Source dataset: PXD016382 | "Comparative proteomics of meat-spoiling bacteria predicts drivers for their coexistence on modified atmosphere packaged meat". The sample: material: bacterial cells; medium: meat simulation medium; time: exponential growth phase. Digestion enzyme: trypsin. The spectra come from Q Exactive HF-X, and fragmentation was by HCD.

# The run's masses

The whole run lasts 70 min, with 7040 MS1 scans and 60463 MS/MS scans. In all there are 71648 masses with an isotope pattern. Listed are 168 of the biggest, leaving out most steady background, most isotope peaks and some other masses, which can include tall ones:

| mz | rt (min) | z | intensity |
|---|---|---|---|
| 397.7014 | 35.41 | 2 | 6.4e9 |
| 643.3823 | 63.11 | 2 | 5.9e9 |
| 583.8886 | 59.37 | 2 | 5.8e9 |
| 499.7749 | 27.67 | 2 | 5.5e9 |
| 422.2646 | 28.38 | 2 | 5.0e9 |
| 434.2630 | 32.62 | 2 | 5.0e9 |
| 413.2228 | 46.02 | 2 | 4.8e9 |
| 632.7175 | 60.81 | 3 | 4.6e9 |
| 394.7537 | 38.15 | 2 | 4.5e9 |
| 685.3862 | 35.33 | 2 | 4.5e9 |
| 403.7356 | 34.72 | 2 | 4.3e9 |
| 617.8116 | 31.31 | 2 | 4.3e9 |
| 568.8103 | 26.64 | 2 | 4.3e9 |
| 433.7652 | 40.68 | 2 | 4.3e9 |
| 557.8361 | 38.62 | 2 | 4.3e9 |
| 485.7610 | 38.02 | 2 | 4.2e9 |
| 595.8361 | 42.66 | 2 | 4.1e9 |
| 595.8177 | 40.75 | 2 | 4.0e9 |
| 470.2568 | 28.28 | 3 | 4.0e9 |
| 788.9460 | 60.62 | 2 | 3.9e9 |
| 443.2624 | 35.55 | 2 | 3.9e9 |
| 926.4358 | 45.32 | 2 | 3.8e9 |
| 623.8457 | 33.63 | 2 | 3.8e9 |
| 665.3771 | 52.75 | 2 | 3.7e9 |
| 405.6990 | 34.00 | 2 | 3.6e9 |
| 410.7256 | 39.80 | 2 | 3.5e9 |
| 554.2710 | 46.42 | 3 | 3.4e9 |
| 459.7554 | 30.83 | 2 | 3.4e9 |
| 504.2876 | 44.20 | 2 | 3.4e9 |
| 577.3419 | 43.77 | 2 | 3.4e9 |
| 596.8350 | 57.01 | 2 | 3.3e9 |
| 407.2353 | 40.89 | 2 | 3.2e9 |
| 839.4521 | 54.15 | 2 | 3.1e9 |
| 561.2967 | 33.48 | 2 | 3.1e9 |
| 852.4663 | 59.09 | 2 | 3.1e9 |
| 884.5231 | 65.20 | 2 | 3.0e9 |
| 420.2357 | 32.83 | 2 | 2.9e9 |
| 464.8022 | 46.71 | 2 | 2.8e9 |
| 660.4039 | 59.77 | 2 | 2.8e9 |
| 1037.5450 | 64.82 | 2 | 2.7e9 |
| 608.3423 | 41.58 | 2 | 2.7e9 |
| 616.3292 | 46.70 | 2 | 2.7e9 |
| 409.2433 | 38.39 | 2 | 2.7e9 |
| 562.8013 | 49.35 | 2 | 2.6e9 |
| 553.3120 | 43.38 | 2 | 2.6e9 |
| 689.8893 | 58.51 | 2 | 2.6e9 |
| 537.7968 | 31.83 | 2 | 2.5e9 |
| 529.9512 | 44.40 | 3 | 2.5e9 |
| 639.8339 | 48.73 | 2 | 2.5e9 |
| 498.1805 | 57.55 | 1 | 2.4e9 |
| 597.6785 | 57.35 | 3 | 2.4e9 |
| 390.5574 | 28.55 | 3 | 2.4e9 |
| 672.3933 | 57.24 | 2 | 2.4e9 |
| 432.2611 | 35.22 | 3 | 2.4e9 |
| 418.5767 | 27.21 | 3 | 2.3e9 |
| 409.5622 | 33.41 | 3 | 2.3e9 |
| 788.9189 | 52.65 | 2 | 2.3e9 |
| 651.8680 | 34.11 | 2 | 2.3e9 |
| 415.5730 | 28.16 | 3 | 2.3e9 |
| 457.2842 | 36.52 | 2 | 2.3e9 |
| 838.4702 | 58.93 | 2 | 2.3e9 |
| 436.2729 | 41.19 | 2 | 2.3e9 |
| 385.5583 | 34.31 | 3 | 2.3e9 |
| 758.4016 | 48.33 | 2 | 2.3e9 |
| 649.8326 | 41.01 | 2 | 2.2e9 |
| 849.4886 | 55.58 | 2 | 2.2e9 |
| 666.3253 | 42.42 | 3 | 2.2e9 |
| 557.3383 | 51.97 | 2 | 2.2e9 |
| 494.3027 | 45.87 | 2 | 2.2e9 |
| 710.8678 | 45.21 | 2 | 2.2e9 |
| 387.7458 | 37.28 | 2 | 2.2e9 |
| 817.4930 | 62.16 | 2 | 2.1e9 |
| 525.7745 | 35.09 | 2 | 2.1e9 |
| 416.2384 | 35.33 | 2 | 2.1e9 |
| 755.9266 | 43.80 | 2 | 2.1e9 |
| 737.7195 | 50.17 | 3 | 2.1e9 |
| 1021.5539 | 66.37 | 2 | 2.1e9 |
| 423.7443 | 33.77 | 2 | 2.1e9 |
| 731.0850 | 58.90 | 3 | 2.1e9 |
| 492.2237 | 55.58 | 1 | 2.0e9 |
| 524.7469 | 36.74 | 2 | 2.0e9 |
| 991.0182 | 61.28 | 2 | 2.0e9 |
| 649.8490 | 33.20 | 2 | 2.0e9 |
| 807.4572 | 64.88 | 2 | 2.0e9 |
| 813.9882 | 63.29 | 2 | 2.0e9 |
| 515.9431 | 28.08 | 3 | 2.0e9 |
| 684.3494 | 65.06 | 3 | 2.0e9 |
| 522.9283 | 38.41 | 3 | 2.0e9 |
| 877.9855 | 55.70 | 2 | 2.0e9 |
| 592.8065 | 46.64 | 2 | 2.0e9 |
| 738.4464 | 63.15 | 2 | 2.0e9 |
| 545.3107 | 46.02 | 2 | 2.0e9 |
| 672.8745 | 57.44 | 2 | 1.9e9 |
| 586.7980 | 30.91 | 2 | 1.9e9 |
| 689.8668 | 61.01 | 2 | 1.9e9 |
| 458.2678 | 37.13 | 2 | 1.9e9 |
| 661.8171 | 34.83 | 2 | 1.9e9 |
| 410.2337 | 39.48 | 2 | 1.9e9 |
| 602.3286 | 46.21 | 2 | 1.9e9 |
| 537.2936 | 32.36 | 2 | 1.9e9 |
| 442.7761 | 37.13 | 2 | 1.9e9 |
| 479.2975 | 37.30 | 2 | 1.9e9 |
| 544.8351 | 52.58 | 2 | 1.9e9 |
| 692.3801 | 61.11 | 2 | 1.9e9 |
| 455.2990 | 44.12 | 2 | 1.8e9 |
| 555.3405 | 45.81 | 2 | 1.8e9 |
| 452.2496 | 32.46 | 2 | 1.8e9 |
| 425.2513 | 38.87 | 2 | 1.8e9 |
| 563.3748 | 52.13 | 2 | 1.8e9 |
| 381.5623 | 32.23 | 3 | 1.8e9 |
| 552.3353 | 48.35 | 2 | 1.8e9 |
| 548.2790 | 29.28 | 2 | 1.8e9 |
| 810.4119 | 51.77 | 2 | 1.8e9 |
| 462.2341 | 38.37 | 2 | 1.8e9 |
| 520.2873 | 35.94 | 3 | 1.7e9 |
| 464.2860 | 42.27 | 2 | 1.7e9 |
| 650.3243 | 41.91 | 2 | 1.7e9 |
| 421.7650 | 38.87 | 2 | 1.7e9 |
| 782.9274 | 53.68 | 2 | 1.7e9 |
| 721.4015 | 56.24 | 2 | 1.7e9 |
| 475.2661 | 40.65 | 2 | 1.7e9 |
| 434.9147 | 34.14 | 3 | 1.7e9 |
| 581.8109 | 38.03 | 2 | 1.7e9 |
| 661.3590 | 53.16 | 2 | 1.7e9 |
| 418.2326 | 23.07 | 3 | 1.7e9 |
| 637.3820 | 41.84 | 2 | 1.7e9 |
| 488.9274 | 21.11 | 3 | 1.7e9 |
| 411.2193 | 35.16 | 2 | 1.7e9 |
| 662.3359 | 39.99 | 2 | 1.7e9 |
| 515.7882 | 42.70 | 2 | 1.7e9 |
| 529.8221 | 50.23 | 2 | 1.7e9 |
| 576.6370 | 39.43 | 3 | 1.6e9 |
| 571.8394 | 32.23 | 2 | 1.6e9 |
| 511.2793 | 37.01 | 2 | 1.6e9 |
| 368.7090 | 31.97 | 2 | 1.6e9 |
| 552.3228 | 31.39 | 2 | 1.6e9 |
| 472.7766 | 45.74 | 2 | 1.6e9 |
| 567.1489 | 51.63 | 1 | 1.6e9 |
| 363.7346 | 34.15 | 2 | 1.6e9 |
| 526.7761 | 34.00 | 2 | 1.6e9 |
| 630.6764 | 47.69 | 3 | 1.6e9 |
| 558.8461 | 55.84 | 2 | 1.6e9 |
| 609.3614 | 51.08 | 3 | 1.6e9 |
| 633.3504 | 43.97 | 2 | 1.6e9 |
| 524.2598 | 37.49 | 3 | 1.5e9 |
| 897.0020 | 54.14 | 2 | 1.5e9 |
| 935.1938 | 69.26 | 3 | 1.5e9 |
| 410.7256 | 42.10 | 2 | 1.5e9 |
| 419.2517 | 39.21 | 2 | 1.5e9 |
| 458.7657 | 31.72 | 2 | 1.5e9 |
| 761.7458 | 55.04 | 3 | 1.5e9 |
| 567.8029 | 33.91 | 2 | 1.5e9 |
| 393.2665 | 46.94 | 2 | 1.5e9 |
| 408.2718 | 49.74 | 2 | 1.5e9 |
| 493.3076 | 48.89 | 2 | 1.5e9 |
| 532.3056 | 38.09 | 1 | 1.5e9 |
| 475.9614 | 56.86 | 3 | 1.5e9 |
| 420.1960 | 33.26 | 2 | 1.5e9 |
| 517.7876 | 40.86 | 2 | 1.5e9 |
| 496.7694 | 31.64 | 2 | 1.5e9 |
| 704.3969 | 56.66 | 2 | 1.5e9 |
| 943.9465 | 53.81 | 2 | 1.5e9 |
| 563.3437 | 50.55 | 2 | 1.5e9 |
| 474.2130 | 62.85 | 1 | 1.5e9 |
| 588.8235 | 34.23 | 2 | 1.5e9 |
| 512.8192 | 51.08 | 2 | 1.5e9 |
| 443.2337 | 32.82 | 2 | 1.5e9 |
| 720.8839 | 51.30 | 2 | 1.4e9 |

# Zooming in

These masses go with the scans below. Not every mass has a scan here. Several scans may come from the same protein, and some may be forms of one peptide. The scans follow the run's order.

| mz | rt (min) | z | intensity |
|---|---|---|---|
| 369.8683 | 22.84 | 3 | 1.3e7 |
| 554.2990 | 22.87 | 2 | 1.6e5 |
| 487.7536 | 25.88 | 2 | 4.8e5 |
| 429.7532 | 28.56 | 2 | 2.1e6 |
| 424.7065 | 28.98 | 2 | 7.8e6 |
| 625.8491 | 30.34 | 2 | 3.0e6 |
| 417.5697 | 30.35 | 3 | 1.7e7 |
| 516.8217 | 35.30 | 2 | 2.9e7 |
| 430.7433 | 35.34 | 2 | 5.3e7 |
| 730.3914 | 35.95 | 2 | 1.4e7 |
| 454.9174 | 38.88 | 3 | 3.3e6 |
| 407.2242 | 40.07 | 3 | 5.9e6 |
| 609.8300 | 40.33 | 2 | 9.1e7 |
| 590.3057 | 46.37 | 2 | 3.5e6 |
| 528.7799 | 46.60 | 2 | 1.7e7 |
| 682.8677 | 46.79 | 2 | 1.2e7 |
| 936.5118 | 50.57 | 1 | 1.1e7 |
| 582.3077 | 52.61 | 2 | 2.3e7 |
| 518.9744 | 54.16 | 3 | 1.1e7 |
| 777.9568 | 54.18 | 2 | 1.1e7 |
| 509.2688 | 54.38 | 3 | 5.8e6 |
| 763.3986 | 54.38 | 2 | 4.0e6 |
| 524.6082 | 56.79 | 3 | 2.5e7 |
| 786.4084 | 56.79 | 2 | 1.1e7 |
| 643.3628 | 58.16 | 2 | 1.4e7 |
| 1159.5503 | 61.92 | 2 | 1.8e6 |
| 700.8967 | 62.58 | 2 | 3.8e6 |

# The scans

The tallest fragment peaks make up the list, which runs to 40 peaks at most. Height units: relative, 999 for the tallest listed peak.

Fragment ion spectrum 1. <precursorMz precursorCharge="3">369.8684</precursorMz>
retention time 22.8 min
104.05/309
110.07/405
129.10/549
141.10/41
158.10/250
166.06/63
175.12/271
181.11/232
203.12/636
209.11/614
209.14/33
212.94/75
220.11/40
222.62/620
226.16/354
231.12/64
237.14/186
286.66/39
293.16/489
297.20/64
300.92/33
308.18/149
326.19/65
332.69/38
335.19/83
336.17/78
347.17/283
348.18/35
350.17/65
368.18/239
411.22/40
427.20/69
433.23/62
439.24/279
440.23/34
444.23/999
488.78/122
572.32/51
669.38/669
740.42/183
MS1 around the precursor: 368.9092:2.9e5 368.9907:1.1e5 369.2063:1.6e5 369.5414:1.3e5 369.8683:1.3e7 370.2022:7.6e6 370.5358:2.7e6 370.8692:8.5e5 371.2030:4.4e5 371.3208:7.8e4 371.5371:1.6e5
Peak assignments: 175.12 = y1 +R, 347.17 = y3 +GD, 444.23 = y4 +P, 222.62 = y4++, 572.32 = y5 +K, 286.66 = y5++, 669.38 = y6 +P, 335.19 = y6++, 740.42 = y7 +A, 439.24 = y8++ +H, 293.16 = y8+++, 488.78 = y9++ +V, 231.12 = b2 +MV, 368.18 = b3 +H, 220.11 = b4++ +A, 332.69 = b6++ +PK, 427.20 = y4-NH3, 326.19 = y6-H2O++, 350.17 = b3-H2O, 203.12 = a2, 181.11 = int HA-CO, 209.11 = int HA, 209.14 = int VH-CO, 226.16 = int PK, 237.14 = int VH, 297.20 = int APK, 308.18 = int VHA, 104.05 = imm. M, 110.07 = imm. H
Ranked matches: {"MVHAPKPGDR": "99%"}
From: Putative cell wall-associated hydrolase (BTBSAS_30131, A0A1D2KP47)

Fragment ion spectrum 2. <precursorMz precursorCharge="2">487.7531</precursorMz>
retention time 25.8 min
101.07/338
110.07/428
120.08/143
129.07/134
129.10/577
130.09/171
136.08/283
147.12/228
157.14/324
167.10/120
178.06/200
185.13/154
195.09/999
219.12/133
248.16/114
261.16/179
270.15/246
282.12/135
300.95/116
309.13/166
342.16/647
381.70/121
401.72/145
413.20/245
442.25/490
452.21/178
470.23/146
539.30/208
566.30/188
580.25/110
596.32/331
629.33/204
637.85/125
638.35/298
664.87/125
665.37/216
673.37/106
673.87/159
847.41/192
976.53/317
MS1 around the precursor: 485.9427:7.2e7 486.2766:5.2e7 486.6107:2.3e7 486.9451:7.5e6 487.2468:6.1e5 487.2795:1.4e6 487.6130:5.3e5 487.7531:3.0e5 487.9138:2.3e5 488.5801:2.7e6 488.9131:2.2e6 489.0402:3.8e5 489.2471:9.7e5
Peak assignments: nothing assigned
Ranked matches: unassigned

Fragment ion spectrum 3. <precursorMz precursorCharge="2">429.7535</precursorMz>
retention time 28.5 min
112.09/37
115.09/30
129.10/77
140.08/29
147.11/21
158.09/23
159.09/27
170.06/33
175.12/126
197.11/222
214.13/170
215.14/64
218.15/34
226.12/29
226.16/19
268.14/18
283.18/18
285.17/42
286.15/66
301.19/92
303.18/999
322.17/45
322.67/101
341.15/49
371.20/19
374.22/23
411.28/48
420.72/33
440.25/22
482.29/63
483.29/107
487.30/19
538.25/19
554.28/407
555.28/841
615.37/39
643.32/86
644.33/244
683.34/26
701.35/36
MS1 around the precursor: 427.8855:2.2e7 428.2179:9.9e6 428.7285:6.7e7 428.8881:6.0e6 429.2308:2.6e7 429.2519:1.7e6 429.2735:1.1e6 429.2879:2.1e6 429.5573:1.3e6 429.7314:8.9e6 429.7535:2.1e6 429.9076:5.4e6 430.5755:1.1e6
Peak assignments: 175.12 = y1 +R, 303.18 = y2 +Q, 374.22 = y3 +A, 487.30 = y4 +L, 615.37 = y5 +Q, 371.20 = b3 +LEQ, 158.09 = y1-NH3, 285.17 = y2-H2O, 286.15 = y2-NH3, 215.14 = a2, 112.09 = imm. R-NH3
Ranked matches: {"LEQLAQR at M+1": "98%"}
From: Isopentenyl-diphosphate delta-isomerase (fni, A0A291KEN9)

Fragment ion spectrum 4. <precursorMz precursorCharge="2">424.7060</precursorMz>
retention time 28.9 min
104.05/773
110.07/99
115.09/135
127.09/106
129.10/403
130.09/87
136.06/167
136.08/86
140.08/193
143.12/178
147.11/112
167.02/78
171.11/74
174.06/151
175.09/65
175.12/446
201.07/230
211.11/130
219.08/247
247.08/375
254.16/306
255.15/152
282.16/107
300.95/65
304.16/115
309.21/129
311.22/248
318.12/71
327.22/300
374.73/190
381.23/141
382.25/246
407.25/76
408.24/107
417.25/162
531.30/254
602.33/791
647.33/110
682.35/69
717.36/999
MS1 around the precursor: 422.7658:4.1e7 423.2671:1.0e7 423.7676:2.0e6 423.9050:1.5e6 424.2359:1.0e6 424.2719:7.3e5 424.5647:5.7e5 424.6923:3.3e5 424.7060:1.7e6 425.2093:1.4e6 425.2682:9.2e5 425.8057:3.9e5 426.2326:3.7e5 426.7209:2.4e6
Peak assignments: 175.12 = y1 +R, 304.16 = y2 +E, 417.25 = y3 +I, 531.30 = y4 +N, 602.33 = y5 +A, 717.36 = y6 +D, 247.08 = b2 +MD, 318.12 = b3 +A, 219.08 = a2, 104.05 = imm. M
Ranked matches: {"MDANIER": "99%"}
From: Isopentenyl-diphosphate delta-isomerase (fni, A0A291KEN9)

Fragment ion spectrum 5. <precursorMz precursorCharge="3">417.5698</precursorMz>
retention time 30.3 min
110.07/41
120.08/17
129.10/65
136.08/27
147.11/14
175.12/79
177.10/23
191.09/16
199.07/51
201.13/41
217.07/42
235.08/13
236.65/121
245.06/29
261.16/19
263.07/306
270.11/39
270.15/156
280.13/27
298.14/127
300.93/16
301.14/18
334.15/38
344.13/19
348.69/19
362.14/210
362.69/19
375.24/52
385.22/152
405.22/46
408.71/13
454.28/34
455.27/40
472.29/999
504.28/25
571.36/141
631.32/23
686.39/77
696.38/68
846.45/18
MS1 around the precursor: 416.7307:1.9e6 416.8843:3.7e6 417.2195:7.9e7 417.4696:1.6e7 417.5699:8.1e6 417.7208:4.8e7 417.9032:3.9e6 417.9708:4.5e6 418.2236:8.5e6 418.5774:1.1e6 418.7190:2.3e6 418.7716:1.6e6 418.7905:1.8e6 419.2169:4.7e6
Peak assignments: 175.12 = y1 +R, 405.22 = y3 +TE, 504.28 = y4 +V, 136.08 = imm. Y
Ranked matches: {"LYKENVVTER": "90%"}
From: Transcriptional regulator CtsR (CNY62_06325, A0A291C1A4)

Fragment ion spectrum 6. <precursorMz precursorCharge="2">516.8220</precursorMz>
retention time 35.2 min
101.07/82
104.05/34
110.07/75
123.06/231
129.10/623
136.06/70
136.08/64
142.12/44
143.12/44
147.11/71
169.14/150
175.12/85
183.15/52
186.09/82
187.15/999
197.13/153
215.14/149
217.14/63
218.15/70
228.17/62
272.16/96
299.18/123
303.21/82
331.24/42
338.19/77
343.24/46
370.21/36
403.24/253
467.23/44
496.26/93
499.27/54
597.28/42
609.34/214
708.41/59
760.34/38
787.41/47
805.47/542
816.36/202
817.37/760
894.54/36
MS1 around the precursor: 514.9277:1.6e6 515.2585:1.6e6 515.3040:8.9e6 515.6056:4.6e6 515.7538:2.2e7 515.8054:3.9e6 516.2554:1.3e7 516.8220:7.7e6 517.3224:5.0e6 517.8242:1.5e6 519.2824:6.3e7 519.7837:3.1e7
Peak assignments: 175.12 = y1 +R, 496.26 = y4 +TYG, 609.34 = y5 +I, 708.41 = y6 +V, 805.47 = y7 +P, 403.24 = y7++, 228.17 = b2 +KV, 136.08 = imm. Y
Ranked matches: {"KVPVITYGR": "99%"}
From: Isopentenyl-diphosphate delta-isomerase (fni, A0A291KEN9)

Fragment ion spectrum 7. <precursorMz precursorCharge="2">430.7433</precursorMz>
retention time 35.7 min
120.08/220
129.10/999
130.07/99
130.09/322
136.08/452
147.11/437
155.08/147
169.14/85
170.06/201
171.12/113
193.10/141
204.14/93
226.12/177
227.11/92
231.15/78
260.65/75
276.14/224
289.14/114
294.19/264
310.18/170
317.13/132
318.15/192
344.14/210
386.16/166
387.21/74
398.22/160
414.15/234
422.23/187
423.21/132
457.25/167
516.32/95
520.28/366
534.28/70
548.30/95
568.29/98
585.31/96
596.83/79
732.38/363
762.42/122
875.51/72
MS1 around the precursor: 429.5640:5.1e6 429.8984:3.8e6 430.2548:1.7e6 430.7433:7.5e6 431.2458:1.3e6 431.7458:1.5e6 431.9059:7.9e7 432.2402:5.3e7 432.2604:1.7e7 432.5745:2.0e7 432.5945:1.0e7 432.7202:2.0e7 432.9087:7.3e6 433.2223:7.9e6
Peak assignments: 147.11 = y1 +K, 204.14 = y2 +G, 732.38 = y7, 457.25 = b4, 130.09 = y1-NH3, 568.29 = b5-H2O
Ranked matches: {"KAAWEAGK": "75%", "KSGGGNRGK": "5%"}
The evidence is split between these peptides.
From: Phage tail tape measure protein (CNY62_01470, A0A1D2LT90), if the peptide is right

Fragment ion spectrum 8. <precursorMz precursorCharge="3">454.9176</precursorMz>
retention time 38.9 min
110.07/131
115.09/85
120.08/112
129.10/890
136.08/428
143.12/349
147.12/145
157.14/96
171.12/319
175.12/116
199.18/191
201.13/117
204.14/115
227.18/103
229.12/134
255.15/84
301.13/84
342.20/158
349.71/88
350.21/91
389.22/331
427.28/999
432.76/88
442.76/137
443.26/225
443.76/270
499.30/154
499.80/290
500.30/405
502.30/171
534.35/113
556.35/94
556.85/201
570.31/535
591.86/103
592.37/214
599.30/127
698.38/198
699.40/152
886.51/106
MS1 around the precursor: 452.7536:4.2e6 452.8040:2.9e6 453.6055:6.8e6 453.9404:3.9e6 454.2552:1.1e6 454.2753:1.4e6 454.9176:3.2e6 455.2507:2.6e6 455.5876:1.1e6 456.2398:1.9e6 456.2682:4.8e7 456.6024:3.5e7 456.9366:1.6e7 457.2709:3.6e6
Peak assignments: 147.12 = y1 +K, 204.14 = y2 +G, 389.22 = y4 +GQ, 502.30 = y5 +I, 599.30 = b6, 129.10 = y1-H2O, 115.09 = a2, 110.07 = imm. H, 136.08 = imm. Y
Ranked matches: {"AAYHVGVYIGQGK": "90%"}
From: Putative cell wall-associated hydrolase (BTBSAS_30131, A0A1D2KP47)

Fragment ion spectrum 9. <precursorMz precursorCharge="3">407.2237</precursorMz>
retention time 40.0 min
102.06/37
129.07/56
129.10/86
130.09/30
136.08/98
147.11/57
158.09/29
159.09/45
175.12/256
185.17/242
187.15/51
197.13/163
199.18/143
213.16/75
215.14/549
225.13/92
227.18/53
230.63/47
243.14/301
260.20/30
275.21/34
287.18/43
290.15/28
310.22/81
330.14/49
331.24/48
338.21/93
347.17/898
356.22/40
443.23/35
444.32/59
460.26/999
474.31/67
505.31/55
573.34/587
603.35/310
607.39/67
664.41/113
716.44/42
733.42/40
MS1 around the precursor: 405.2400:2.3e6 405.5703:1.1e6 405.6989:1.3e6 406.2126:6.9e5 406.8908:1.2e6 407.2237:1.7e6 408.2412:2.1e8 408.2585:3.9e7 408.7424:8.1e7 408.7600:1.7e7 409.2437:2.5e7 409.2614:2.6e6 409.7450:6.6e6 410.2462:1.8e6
Peak assignments: 147.11 = y1 +K, 275.21 = y2 +K, 505.31 = y4 +TE, 733.42 = y6 +DI, 460.26 = y7++ +W, 243.14 = b2 +IE, 129.10 = y1-H2O, 130.09 = y1-NH3, 225.13 = b2-H2O, 215.14 = a2, 102.06 = imm. E, 159.09 = imm. W
Ranked matches: {"IEGWDITEKK at M+1": "90%"}
From: XRE family transcriptional regulator (CNY62_03400, A0A291BWE1)

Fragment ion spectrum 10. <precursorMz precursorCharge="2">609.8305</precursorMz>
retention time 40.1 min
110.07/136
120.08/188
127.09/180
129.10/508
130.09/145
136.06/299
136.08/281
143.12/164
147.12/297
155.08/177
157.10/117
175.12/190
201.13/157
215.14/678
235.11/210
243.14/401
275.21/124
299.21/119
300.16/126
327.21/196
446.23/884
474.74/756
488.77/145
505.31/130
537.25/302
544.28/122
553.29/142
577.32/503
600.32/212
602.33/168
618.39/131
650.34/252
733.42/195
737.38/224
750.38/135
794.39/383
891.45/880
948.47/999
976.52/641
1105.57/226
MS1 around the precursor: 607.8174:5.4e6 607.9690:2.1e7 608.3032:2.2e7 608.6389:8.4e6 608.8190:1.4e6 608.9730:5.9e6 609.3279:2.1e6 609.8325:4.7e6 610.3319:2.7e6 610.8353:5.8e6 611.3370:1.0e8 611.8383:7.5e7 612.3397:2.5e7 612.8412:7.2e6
Peak assignments: 147.12 = y1 +K, 275.21 = y2 +K, 505.31 = y4 +TE, 618.39 = y5 +I, 733.42 = y6 +D, 976.52 = y8 +GW, 488.77 = y8++, 1105.57 = y9 +E, 553.29 = y9++, 243.14 = b2 +IE, 300.16 = b3 +G, 129.10 = y1-H2O, 130.09 = y1-NH3, 544.28 = y9-H2O++, 215.14 = a2
Ranked matches: {"IEGWDITEKK": "99%"}
From: XRE family transcriptional regulator (CNY62_03400, A0A291BWE1)

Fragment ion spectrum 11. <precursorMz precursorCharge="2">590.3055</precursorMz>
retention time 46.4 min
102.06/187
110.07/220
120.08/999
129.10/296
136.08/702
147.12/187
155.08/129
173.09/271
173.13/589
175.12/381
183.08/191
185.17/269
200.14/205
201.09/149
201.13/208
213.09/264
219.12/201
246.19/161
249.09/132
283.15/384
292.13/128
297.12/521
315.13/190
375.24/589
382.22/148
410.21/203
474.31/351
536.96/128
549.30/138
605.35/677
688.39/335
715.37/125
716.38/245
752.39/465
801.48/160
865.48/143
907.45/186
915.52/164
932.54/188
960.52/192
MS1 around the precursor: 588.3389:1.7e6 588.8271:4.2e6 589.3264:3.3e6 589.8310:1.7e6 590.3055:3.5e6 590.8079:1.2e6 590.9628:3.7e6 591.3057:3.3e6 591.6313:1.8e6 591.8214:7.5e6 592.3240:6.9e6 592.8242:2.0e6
Peak assignments: 175.12 = y1 +R, 375.24 = y3 +SL, 474.31 = y4 +V, 605.35 = y5 +M, 752.39 = y6 +M(+15.99), 865.48 = y7 +L, 201.09 = b2 +EA, 315.13 = b3 +N, 688.39 = y6-CH4SO, 801.48 = y7-CH4SO, 915.52 = y8-CH4SO, 183.08 = b2-H2O, 297.12 = b3-H2O, 410.21 = b4-H2O, 102.06 = a1, 173.09 = a2
Ranked matches: {"EANLM(+15.99)MVSLR": "99%"}
From: Transcriptional regulator CtsR (CNY62_06325, A0A291C1A4)

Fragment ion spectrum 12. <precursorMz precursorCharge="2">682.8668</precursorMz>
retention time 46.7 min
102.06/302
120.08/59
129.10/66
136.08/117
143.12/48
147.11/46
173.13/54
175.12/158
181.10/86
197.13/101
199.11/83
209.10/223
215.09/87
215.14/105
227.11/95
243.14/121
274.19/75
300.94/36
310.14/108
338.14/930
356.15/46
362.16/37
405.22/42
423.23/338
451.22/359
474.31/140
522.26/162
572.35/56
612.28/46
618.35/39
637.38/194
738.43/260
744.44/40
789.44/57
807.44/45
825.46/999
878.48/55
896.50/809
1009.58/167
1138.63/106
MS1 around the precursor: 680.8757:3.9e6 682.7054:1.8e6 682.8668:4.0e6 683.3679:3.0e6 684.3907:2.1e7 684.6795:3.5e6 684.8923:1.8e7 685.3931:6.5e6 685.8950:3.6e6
Peak assignments: 175.12 = y1 +R, 274.19 = y2 +V, 474.31 = y4 +SI, 637.38 = y5 +Y, 738.43 = y6 +T, 825.46 = y7 +S, 896.50 = y8 +A, 1009.58 = y9 +L, 1138.63 = y10 +E, 618.35 = y11++ +P, 227.11 = b2 +EP, 356.15 = b3 +E, 807.44 = y7-H2O, 878.48 = y8-H2O, 209.10 = b2-H2O, 338.14 = b3-H2O, 451.22 = b4-H2O, 522.26 = b5-H2O, 102.06 = a1, 199.11 = a2, 215.14 = int EL-CO, 243.14 = int EL, 136.08 = imm. Y
Ranked matches: {"EPELASTYSIVR": "99%"}
From: Isopentenyl-diphosphate delta-isomerase (fni, A0A291KEN9)

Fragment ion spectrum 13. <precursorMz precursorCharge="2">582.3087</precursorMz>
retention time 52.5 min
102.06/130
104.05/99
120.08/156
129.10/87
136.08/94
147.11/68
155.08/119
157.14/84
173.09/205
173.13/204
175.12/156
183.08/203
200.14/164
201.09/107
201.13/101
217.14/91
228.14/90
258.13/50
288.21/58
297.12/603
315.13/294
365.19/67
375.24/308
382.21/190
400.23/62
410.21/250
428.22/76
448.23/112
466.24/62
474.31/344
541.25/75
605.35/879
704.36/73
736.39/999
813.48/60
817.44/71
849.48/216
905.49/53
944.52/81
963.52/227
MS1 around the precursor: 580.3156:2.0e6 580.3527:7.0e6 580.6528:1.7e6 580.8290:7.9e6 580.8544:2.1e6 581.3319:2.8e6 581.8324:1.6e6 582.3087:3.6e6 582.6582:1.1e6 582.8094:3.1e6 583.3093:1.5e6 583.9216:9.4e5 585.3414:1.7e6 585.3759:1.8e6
Relative to scan 11, this peptide measures about 15.99 Da lighter. Shared peaks include scan 11's b2, b3, y1, y3, y4 and y5. Moved by the same mass: that scan's y6 to 736.39, y7 to 849.48.
Peak assignments: 175.12 = y1 +R, 288.21 = y2 +L, 375.24 = y3 +S, 474.31 = y4 +V, 605.35 = y5 +M, 736.39 = y6 +M, 849.48 = y7 +L, 963.52 = y8 +N, 201.09 = b2 +EA, 315.13 = b3 +N, 428.22 = b4 +L, 183.08 = b2-H2O, 297.12 = b3-H2O, 410.21 = b4-H2O, 541.25 = b5-H2O, 102.06 = a1, 173.09 = a2, 400.23 = a4, 173.13 = int SL-CO, 200.14 = int NL-CO, 201.13 = int SL, 228.14 = int NL, 104.05 = imm. M
Ranked matches: {"EANLMMVSLR": "99%"}
From: Transcriptional regulator CtsR (CNY62_06325, A0A291C1A4)

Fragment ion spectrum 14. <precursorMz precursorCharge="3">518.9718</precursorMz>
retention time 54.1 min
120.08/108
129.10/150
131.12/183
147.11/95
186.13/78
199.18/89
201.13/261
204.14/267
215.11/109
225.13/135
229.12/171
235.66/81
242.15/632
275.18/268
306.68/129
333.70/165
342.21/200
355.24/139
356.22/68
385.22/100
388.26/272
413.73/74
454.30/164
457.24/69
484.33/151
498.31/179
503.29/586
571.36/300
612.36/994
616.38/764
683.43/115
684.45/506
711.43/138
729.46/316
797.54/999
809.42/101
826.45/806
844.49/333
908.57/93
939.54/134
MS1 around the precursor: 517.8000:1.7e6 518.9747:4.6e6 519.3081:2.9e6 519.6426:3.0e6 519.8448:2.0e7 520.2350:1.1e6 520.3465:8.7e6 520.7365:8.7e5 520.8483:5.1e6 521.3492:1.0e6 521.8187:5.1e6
Peak assignments: 147.11 = y1 +K, 204.14 = y2 +G, 275.18 = y3 +A, 388.26 = y4 +L, 503.29 = y5 +D, 616.38 = y6 +I, 729.46 = y7 +I, 844.49 = y8 +D, 385.22 = b3 +LRD, 498.31 = b4 +I, 612.36 = b5 +N, 306.68 = b5++, 711.43 = b6 +V, 356.22 = b6++, 826.45 = b7 +D, 413.73 = b7++, 939.54 = b8 +I, 129.10 = y1-H2O, 186.13 = y2-H2O, 809.42 = b7-NH3, 683.43 = a6, 201.13 = int DI-CO, 215.11 = int VD, 229.12 = int DI, 342.21 = int DII, 457.24 = int DIID
Ranked matches: {"LRDINVDIIDLAGK": "90%"}
From: Isopentenyl-diphosphate delta-isomerase (fni, A0A291KEN9)
Apparently also in the isolation window: IQILSPLVR (2+), giving 242.15 = b2, 355.24 = b3, 484.33 = y4, 571.36 = y5, 684.45 = y6, 797.54 = y7

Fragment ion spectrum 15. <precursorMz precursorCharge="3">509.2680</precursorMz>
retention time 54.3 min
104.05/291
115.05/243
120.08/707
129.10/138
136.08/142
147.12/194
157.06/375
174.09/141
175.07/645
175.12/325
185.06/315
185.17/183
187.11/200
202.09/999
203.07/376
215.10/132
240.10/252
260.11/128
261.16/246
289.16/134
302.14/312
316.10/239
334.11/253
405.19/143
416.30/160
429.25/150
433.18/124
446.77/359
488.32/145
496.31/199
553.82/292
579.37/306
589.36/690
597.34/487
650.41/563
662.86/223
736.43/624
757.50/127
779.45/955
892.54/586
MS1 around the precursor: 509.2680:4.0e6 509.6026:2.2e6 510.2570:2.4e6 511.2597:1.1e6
Peak assignments: 175.12 = y1 +R, 416.30 = y3 +IK, 579.37 = y4 +Y, 650.41 = y5 +A, 779.45 = y6 +E, 892.54 = y7 +I, 446.77 = y7++, 496.31 = y8++ +V, 553.82 = y9++ +D, 597.34 = y10++ +S, 662.86 = y11++ +M, 202.09 = b2 +SN, 185.06 = b2-NH3, 316.10 = b3-NH3, 174.09 = a2, 175.07 = int SD-CO, 187.11 = int DV-CO, 203.07 = int SD, 215.10 = int DV, 302.14 = int SDV, 334.11 = int MSD, 433.18 = int MSDV, 104.05 = imm. M, 136.08 = imm. Y
Ranked matches: {"SNMSDVIEAYIKR": "99%"}
From: Transcriptional regulator CtsR (CNY62_06325, A0A291C1A4)

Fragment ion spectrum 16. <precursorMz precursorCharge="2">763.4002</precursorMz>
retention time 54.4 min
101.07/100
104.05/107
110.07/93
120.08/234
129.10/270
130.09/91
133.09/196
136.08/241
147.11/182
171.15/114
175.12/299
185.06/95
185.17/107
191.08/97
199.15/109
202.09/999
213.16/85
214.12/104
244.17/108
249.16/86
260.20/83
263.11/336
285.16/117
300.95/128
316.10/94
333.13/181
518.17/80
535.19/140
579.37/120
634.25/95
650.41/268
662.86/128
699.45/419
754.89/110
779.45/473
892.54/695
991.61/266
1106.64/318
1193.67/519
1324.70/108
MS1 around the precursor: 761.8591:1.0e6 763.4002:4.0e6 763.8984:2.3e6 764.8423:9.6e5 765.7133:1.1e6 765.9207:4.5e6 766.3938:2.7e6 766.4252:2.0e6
The same neutral mass as scan 15, in a different charge state and at about the same time. The peaks in common include that scan's b2, y1, y4, y5, y6, y7 and y11++.
Peak assignments: 175.12 = y1 +R, 579.37 = y4 +YIK, 650.41 = y5 +A, 779.45 = y6 +E, 892.54 = y7 +I, 991.61 = y8 +V, 1106.64 = y9 +D, 1193.67 = y10 +S, 1324.70 = y11 +M, 662.86 = y11++, 202.09 = b2 +SN, 333.13 = b3 +M, 535.19 = b5 +SD, 185.06 = b2-NH3, 316.10 = b3-NH3, 518.17 = b5-NH3, 754.89 = precursor-NH3++, 185.17 = int VI-CO, 213.16 = int VI, 104.05 = imm. M, 136.08 = imm. Y
Ranked matches: {"SNMSDVIEAYIKR": "99%"}
From: Transcriptional regulator CtsR (CNY62_06325, A0A291C1A4)

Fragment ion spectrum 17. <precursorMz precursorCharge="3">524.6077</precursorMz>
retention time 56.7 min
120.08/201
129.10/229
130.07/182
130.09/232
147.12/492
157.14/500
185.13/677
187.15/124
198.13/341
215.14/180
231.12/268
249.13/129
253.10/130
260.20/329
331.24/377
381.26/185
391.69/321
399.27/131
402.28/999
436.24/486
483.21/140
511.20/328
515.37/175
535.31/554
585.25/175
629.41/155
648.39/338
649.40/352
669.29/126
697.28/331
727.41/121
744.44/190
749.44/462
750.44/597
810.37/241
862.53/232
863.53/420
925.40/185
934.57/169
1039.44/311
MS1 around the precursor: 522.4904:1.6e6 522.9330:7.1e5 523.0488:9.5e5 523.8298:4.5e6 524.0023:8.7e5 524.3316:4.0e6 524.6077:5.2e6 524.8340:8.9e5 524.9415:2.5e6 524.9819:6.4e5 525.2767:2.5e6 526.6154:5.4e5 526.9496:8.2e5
Peak assignments: 147.12 = y1 +K, 260.20 = y2 +I, 331.24 = y3 +A, 402.28 = y4 +A, 515.37 = y5 +I, 629.41 = y6 +N, 744.44 = y7 +D, 129.10 = y1-H2O, 130.09 = y1-NH3, 727.41 = y7-NH3, 511.20 = b4-H2O, 697.28 = b5-H2O, 810.37 = b6-H2O, 925.40 = b7-H2O, 1039.44 = b8-H2O, 249.13 = a2, 120.08 = imm. F
Ranked matches: {"EFDHWLDNIAAIK": "99%"}
From: Isopentenyl-diphosphate delta-isomerase (fni, A0A291KEN9)
Apparently also in the isolation window: LALTLVGGFR (2+), giving 185.13 = b2, 399.27 = b4, 436.24 = y4, 535.31 = y5, 648.39 = y6, 749.44 = y7, 862.53 = y8

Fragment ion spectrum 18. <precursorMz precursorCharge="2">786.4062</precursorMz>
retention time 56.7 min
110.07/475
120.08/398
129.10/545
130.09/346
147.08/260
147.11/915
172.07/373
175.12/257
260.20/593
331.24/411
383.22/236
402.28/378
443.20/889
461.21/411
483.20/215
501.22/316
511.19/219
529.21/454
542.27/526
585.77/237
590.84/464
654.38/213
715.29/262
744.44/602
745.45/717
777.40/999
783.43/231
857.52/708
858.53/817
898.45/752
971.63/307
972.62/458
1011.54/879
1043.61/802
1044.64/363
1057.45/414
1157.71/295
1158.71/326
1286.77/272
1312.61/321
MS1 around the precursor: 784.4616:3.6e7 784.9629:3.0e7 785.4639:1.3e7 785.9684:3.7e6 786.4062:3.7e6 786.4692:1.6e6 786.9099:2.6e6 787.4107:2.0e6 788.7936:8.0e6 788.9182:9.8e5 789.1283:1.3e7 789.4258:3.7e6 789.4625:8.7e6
The same neutral mass as scan 17, at another charge and at about the same time. The peaks in common include scan 17's y1, y2, y3, y4 and y7.
Peak assignments: 147.11 = y1 +K, 260.20 = y2 +I, 331.24 = y3 +A, 402.28 = y4 +A, 744.44 = y7 +DNI, 857.52 = y8 +L, 590.84 = y10++ +HW, 529.21 = b4, 715.29 = b5 +W, 1057.45 = b8 +LDN, 585.77 = b9++ +I, 1312.61 = b11 +AA, 129.10 = y1-H2O, 130.09 = y1-NH3, 501.22 = a4, 777.40 = precursor-H2O++, 110.07 = imm. H, 120.08 = imm. F
Ranked matches: {"EFDHWLDNIAAIK": "99%"}
From: Isopentenyl-diphosphate delta-isomerase (fni, A0A291KEN9)

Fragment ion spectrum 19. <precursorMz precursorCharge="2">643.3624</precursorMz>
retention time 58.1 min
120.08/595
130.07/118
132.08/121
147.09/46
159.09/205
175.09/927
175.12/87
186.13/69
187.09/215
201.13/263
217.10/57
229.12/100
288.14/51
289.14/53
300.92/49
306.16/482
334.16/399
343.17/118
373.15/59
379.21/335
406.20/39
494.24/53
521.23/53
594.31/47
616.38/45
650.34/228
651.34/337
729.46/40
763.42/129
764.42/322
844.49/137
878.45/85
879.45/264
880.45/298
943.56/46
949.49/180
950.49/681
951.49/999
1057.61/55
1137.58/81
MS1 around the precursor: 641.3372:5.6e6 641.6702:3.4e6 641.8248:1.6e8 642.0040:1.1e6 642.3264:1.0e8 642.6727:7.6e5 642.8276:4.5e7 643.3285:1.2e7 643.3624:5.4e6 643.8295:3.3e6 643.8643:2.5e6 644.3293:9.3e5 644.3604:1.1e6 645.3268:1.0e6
Compared with scan 14, the neutral mass is about 269.18 Da lighter. Recurring here: scan 14's y7 and y8. Moved by the same mass: that scan's b4 to 229.12 (b2 here), b5 to 343.17 (b3 here).
Peak assignments: 729.46 = y7, 844.49 = y8 +D, 943.56 = y9 +V, 1057.61 = y10 +N, 229.12 = b2 +DI, 343.17 = b3 +N, 186.13 = y2-H2O, 880.45 = b8-H2O, 201.13 = a2
Ranked matches: {"DINVDIIDLAGK": "90%"}
From: Isopentenyl-diphosphate delta-isomerase (fni, A0A291KEN9)
Apparently also in the isolation window: FWADLGVDGFR (2+), giving 334.16 = b2, 379.21 = y3, 494.24 = y4, 650.34 = y6, 763.42 = y7, 878.45 = y8, 949.49 = y9

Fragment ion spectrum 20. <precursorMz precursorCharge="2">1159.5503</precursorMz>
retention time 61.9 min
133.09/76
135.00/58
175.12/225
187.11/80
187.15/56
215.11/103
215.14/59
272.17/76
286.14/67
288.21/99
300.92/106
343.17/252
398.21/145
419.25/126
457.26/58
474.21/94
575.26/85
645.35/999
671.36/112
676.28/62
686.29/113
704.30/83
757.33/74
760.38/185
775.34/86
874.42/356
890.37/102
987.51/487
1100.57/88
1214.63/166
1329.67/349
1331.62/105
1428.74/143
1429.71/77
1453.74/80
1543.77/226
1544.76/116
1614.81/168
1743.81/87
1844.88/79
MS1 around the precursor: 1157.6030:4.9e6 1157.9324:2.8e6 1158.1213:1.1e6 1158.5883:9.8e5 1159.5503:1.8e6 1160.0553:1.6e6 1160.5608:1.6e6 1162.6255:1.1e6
Peak assignments: 175.12 = y1 +R, 288.21 = y2 +I, 419.25 = y3 +M, 645.35 = y5 +PE, 760.38 = y6 +D, 874.42 = y7 +N, 987.51 = y8 +L, 1100.57 = y9 +I, 1214.63 = y10 +N, 1329.67 = y11 +D, 1428.74 = y12 +V, 1543.77 = y13 +D, 1614.81 = y14 +A, 1844.88 = y16 +TE, 215.11 = b2 +DV, 286.14 = b3 +A, 343.17 = b4 +G, 474.21 = b5 +M, 575.26 = b6 +T, 704.30 = b7 +E, 775.34 = b8 +A, 890.37 = b9 +D, 1331.62 = b13, 686.29 = b7-H2O, 757.33 = b8-H2O, 187.11 = a2
Ranked matches: {"DVAGMTEADVDNILNDPEMIR": "99%"}
From: DNA-3-methyladenine glycosylase (BTBSAS_110034, A0A1D2JX38)

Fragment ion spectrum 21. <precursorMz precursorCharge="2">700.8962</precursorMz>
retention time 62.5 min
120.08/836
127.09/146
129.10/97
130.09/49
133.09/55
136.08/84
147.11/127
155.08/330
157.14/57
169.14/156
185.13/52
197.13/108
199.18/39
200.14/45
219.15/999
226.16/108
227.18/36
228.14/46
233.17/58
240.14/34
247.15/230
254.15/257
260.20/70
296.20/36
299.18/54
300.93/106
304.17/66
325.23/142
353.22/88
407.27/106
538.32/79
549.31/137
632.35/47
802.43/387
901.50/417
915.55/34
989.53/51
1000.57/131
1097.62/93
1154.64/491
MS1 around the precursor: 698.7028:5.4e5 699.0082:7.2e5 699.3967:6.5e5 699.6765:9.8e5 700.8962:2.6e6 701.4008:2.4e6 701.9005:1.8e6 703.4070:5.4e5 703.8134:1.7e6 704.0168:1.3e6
Peak assignments: 147.11 = y1 +K, 260.20 = y2 +L, 407.27 = y3 +F, 538.32 = y4 +M, 802.43 = y6 +TY, 901.50 = y7 +V, 1000.57 = y8 +V, 1097.62 = y9 +P, 549.31 = y9++, 1154.64 = y10 +G, 247.15 = b2 +FV, 304.17 = b3 +G, 129.10 = y1-H2O, 130.09 = y1-NH3, 219.15 = a2, 127.09 = int GP-CO, 155.08 = int GP, 169.14 = int PV-CO, 197.13 = int PV, 254.15 = int VGP, 296.20 = int PVV, 353.22 = int VGPV, 120.08 = imm. F, 136.08 = imm. Y
Ranked matches: {"FVGPVVTYMFLK": "99%"}
From: DNA-3-methyladenine glycosylase (BTBSAS_110034, A0A1D2JX38)

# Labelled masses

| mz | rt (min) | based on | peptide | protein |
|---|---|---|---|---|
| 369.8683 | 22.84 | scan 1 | MVHAPKPGDR | Putative cell wall-associated hydrolase (A0A1D2KP47) |
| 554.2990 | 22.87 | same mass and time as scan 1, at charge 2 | MVHAPKPGDR | Putative cell wall-associated hydrolase (A0A1D2KP47) |
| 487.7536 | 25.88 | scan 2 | unknown | - |
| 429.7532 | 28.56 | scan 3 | LEQLAQR at M+1 | fni |
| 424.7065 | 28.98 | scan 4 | MDANIER | fni |
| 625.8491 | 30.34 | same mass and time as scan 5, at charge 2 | LYKENVVTER | Transcriptional regulator CtsR (A0A291C1A4) |
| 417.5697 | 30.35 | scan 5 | LYKENVVTER | Transcriptional regulator CtsR (A0A291C1A4) |
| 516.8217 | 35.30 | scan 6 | KVPVITYGR | fni |
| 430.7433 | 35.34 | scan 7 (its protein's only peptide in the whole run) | KAAWEAGK (uncertain) | Phage tail tape measure protein (A0A1D2LT90), if the peptide is right (rests on one peptide) |
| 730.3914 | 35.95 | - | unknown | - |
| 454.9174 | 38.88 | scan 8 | AAYHVGVYIGQGK | Putative cell wall-associated hydrolase (A0A1D2KP47) |
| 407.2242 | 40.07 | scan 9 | IEGWDITEKK at M+1 | XRE family transcriptional regulator (A0A291BWE1) |
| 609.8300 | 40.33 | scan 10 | IEGWDITEKK | XRE family transcriptional regulator (A0A291BWE1) |
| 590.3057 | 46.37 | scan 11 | EANLM(+15.99)MVSLR | Transcriptional regulator CtsR (A0A291C1A4) |
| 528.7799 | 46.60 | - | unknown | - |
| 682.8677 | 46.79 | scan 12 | EPELASTYSIVR | fni |
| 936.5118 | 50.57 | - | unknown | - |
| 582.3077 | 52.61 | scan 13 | EANLMMVSLR | Transcriptional regulator CtsR (A0A291C1A4) |
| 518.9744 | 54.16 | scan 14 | LRDINVDIIDLAGK | fni |
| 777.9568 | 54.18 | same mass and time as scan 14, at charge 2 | LRDINVDIIDLAGK | fni |
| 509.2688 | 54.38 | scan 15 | SNMSDVIEAYIKR | Transcriptional regulator CtsR (A0A291C1A4) |
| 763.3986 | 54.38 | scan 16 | SNMSDVIEAYIKR | Transcriptional regulator CtsR (A0A291C1A4) |
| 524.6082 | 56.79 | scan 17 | EFDHWLDNIAAIK | fni |
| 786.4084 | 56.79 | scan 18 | EFDHWLDNIAAIK | fni |
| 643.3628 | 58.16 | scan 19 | DINVDIIDLAGK | fni |
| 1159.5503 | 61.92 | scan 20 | DVAGMTEADVDNILNDPEMIR | DNA-3-methyladenine glycosylase (A0A1D2JX38) |
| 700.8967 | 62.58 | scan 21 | FVGPVVTYMFLK | DNA-3-methyladenine glycosylase (A0A1D2JX38) |

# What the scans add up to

- Scans 1 and 8: 2 peptides of Putative cell wall-associated hydrolase (BTBSAS_30131, A0A1D2KP47). These scans cover residues 106-128 of its 147 residues.
- Scans 3, 4, 6, 12, 14, 17, 18 and 19: 7 peptides of Isopentenyl-diphosphate delta-isomerase (fni, A0A291KEN9). These scans cover residues 3-9, 106-117, 168-180, 204-217, 331-339 and 351-357 of its 359 residues.
- Scans 5, 11, 13, 15 and 16: 3 peptides of Transcriptional regulator CtsR (CNY62_06325, A0A291C1A4). These scans cover residues 4-16 and 106-125 of its 154 residues.
- Scans 20 and 21: 2 peptides of DNA-3-methyladenine glycosylase (BTBSAS_110034, A0A1D2JX38). These scans cover residues 60-80 and 149-160 of its 172 residues.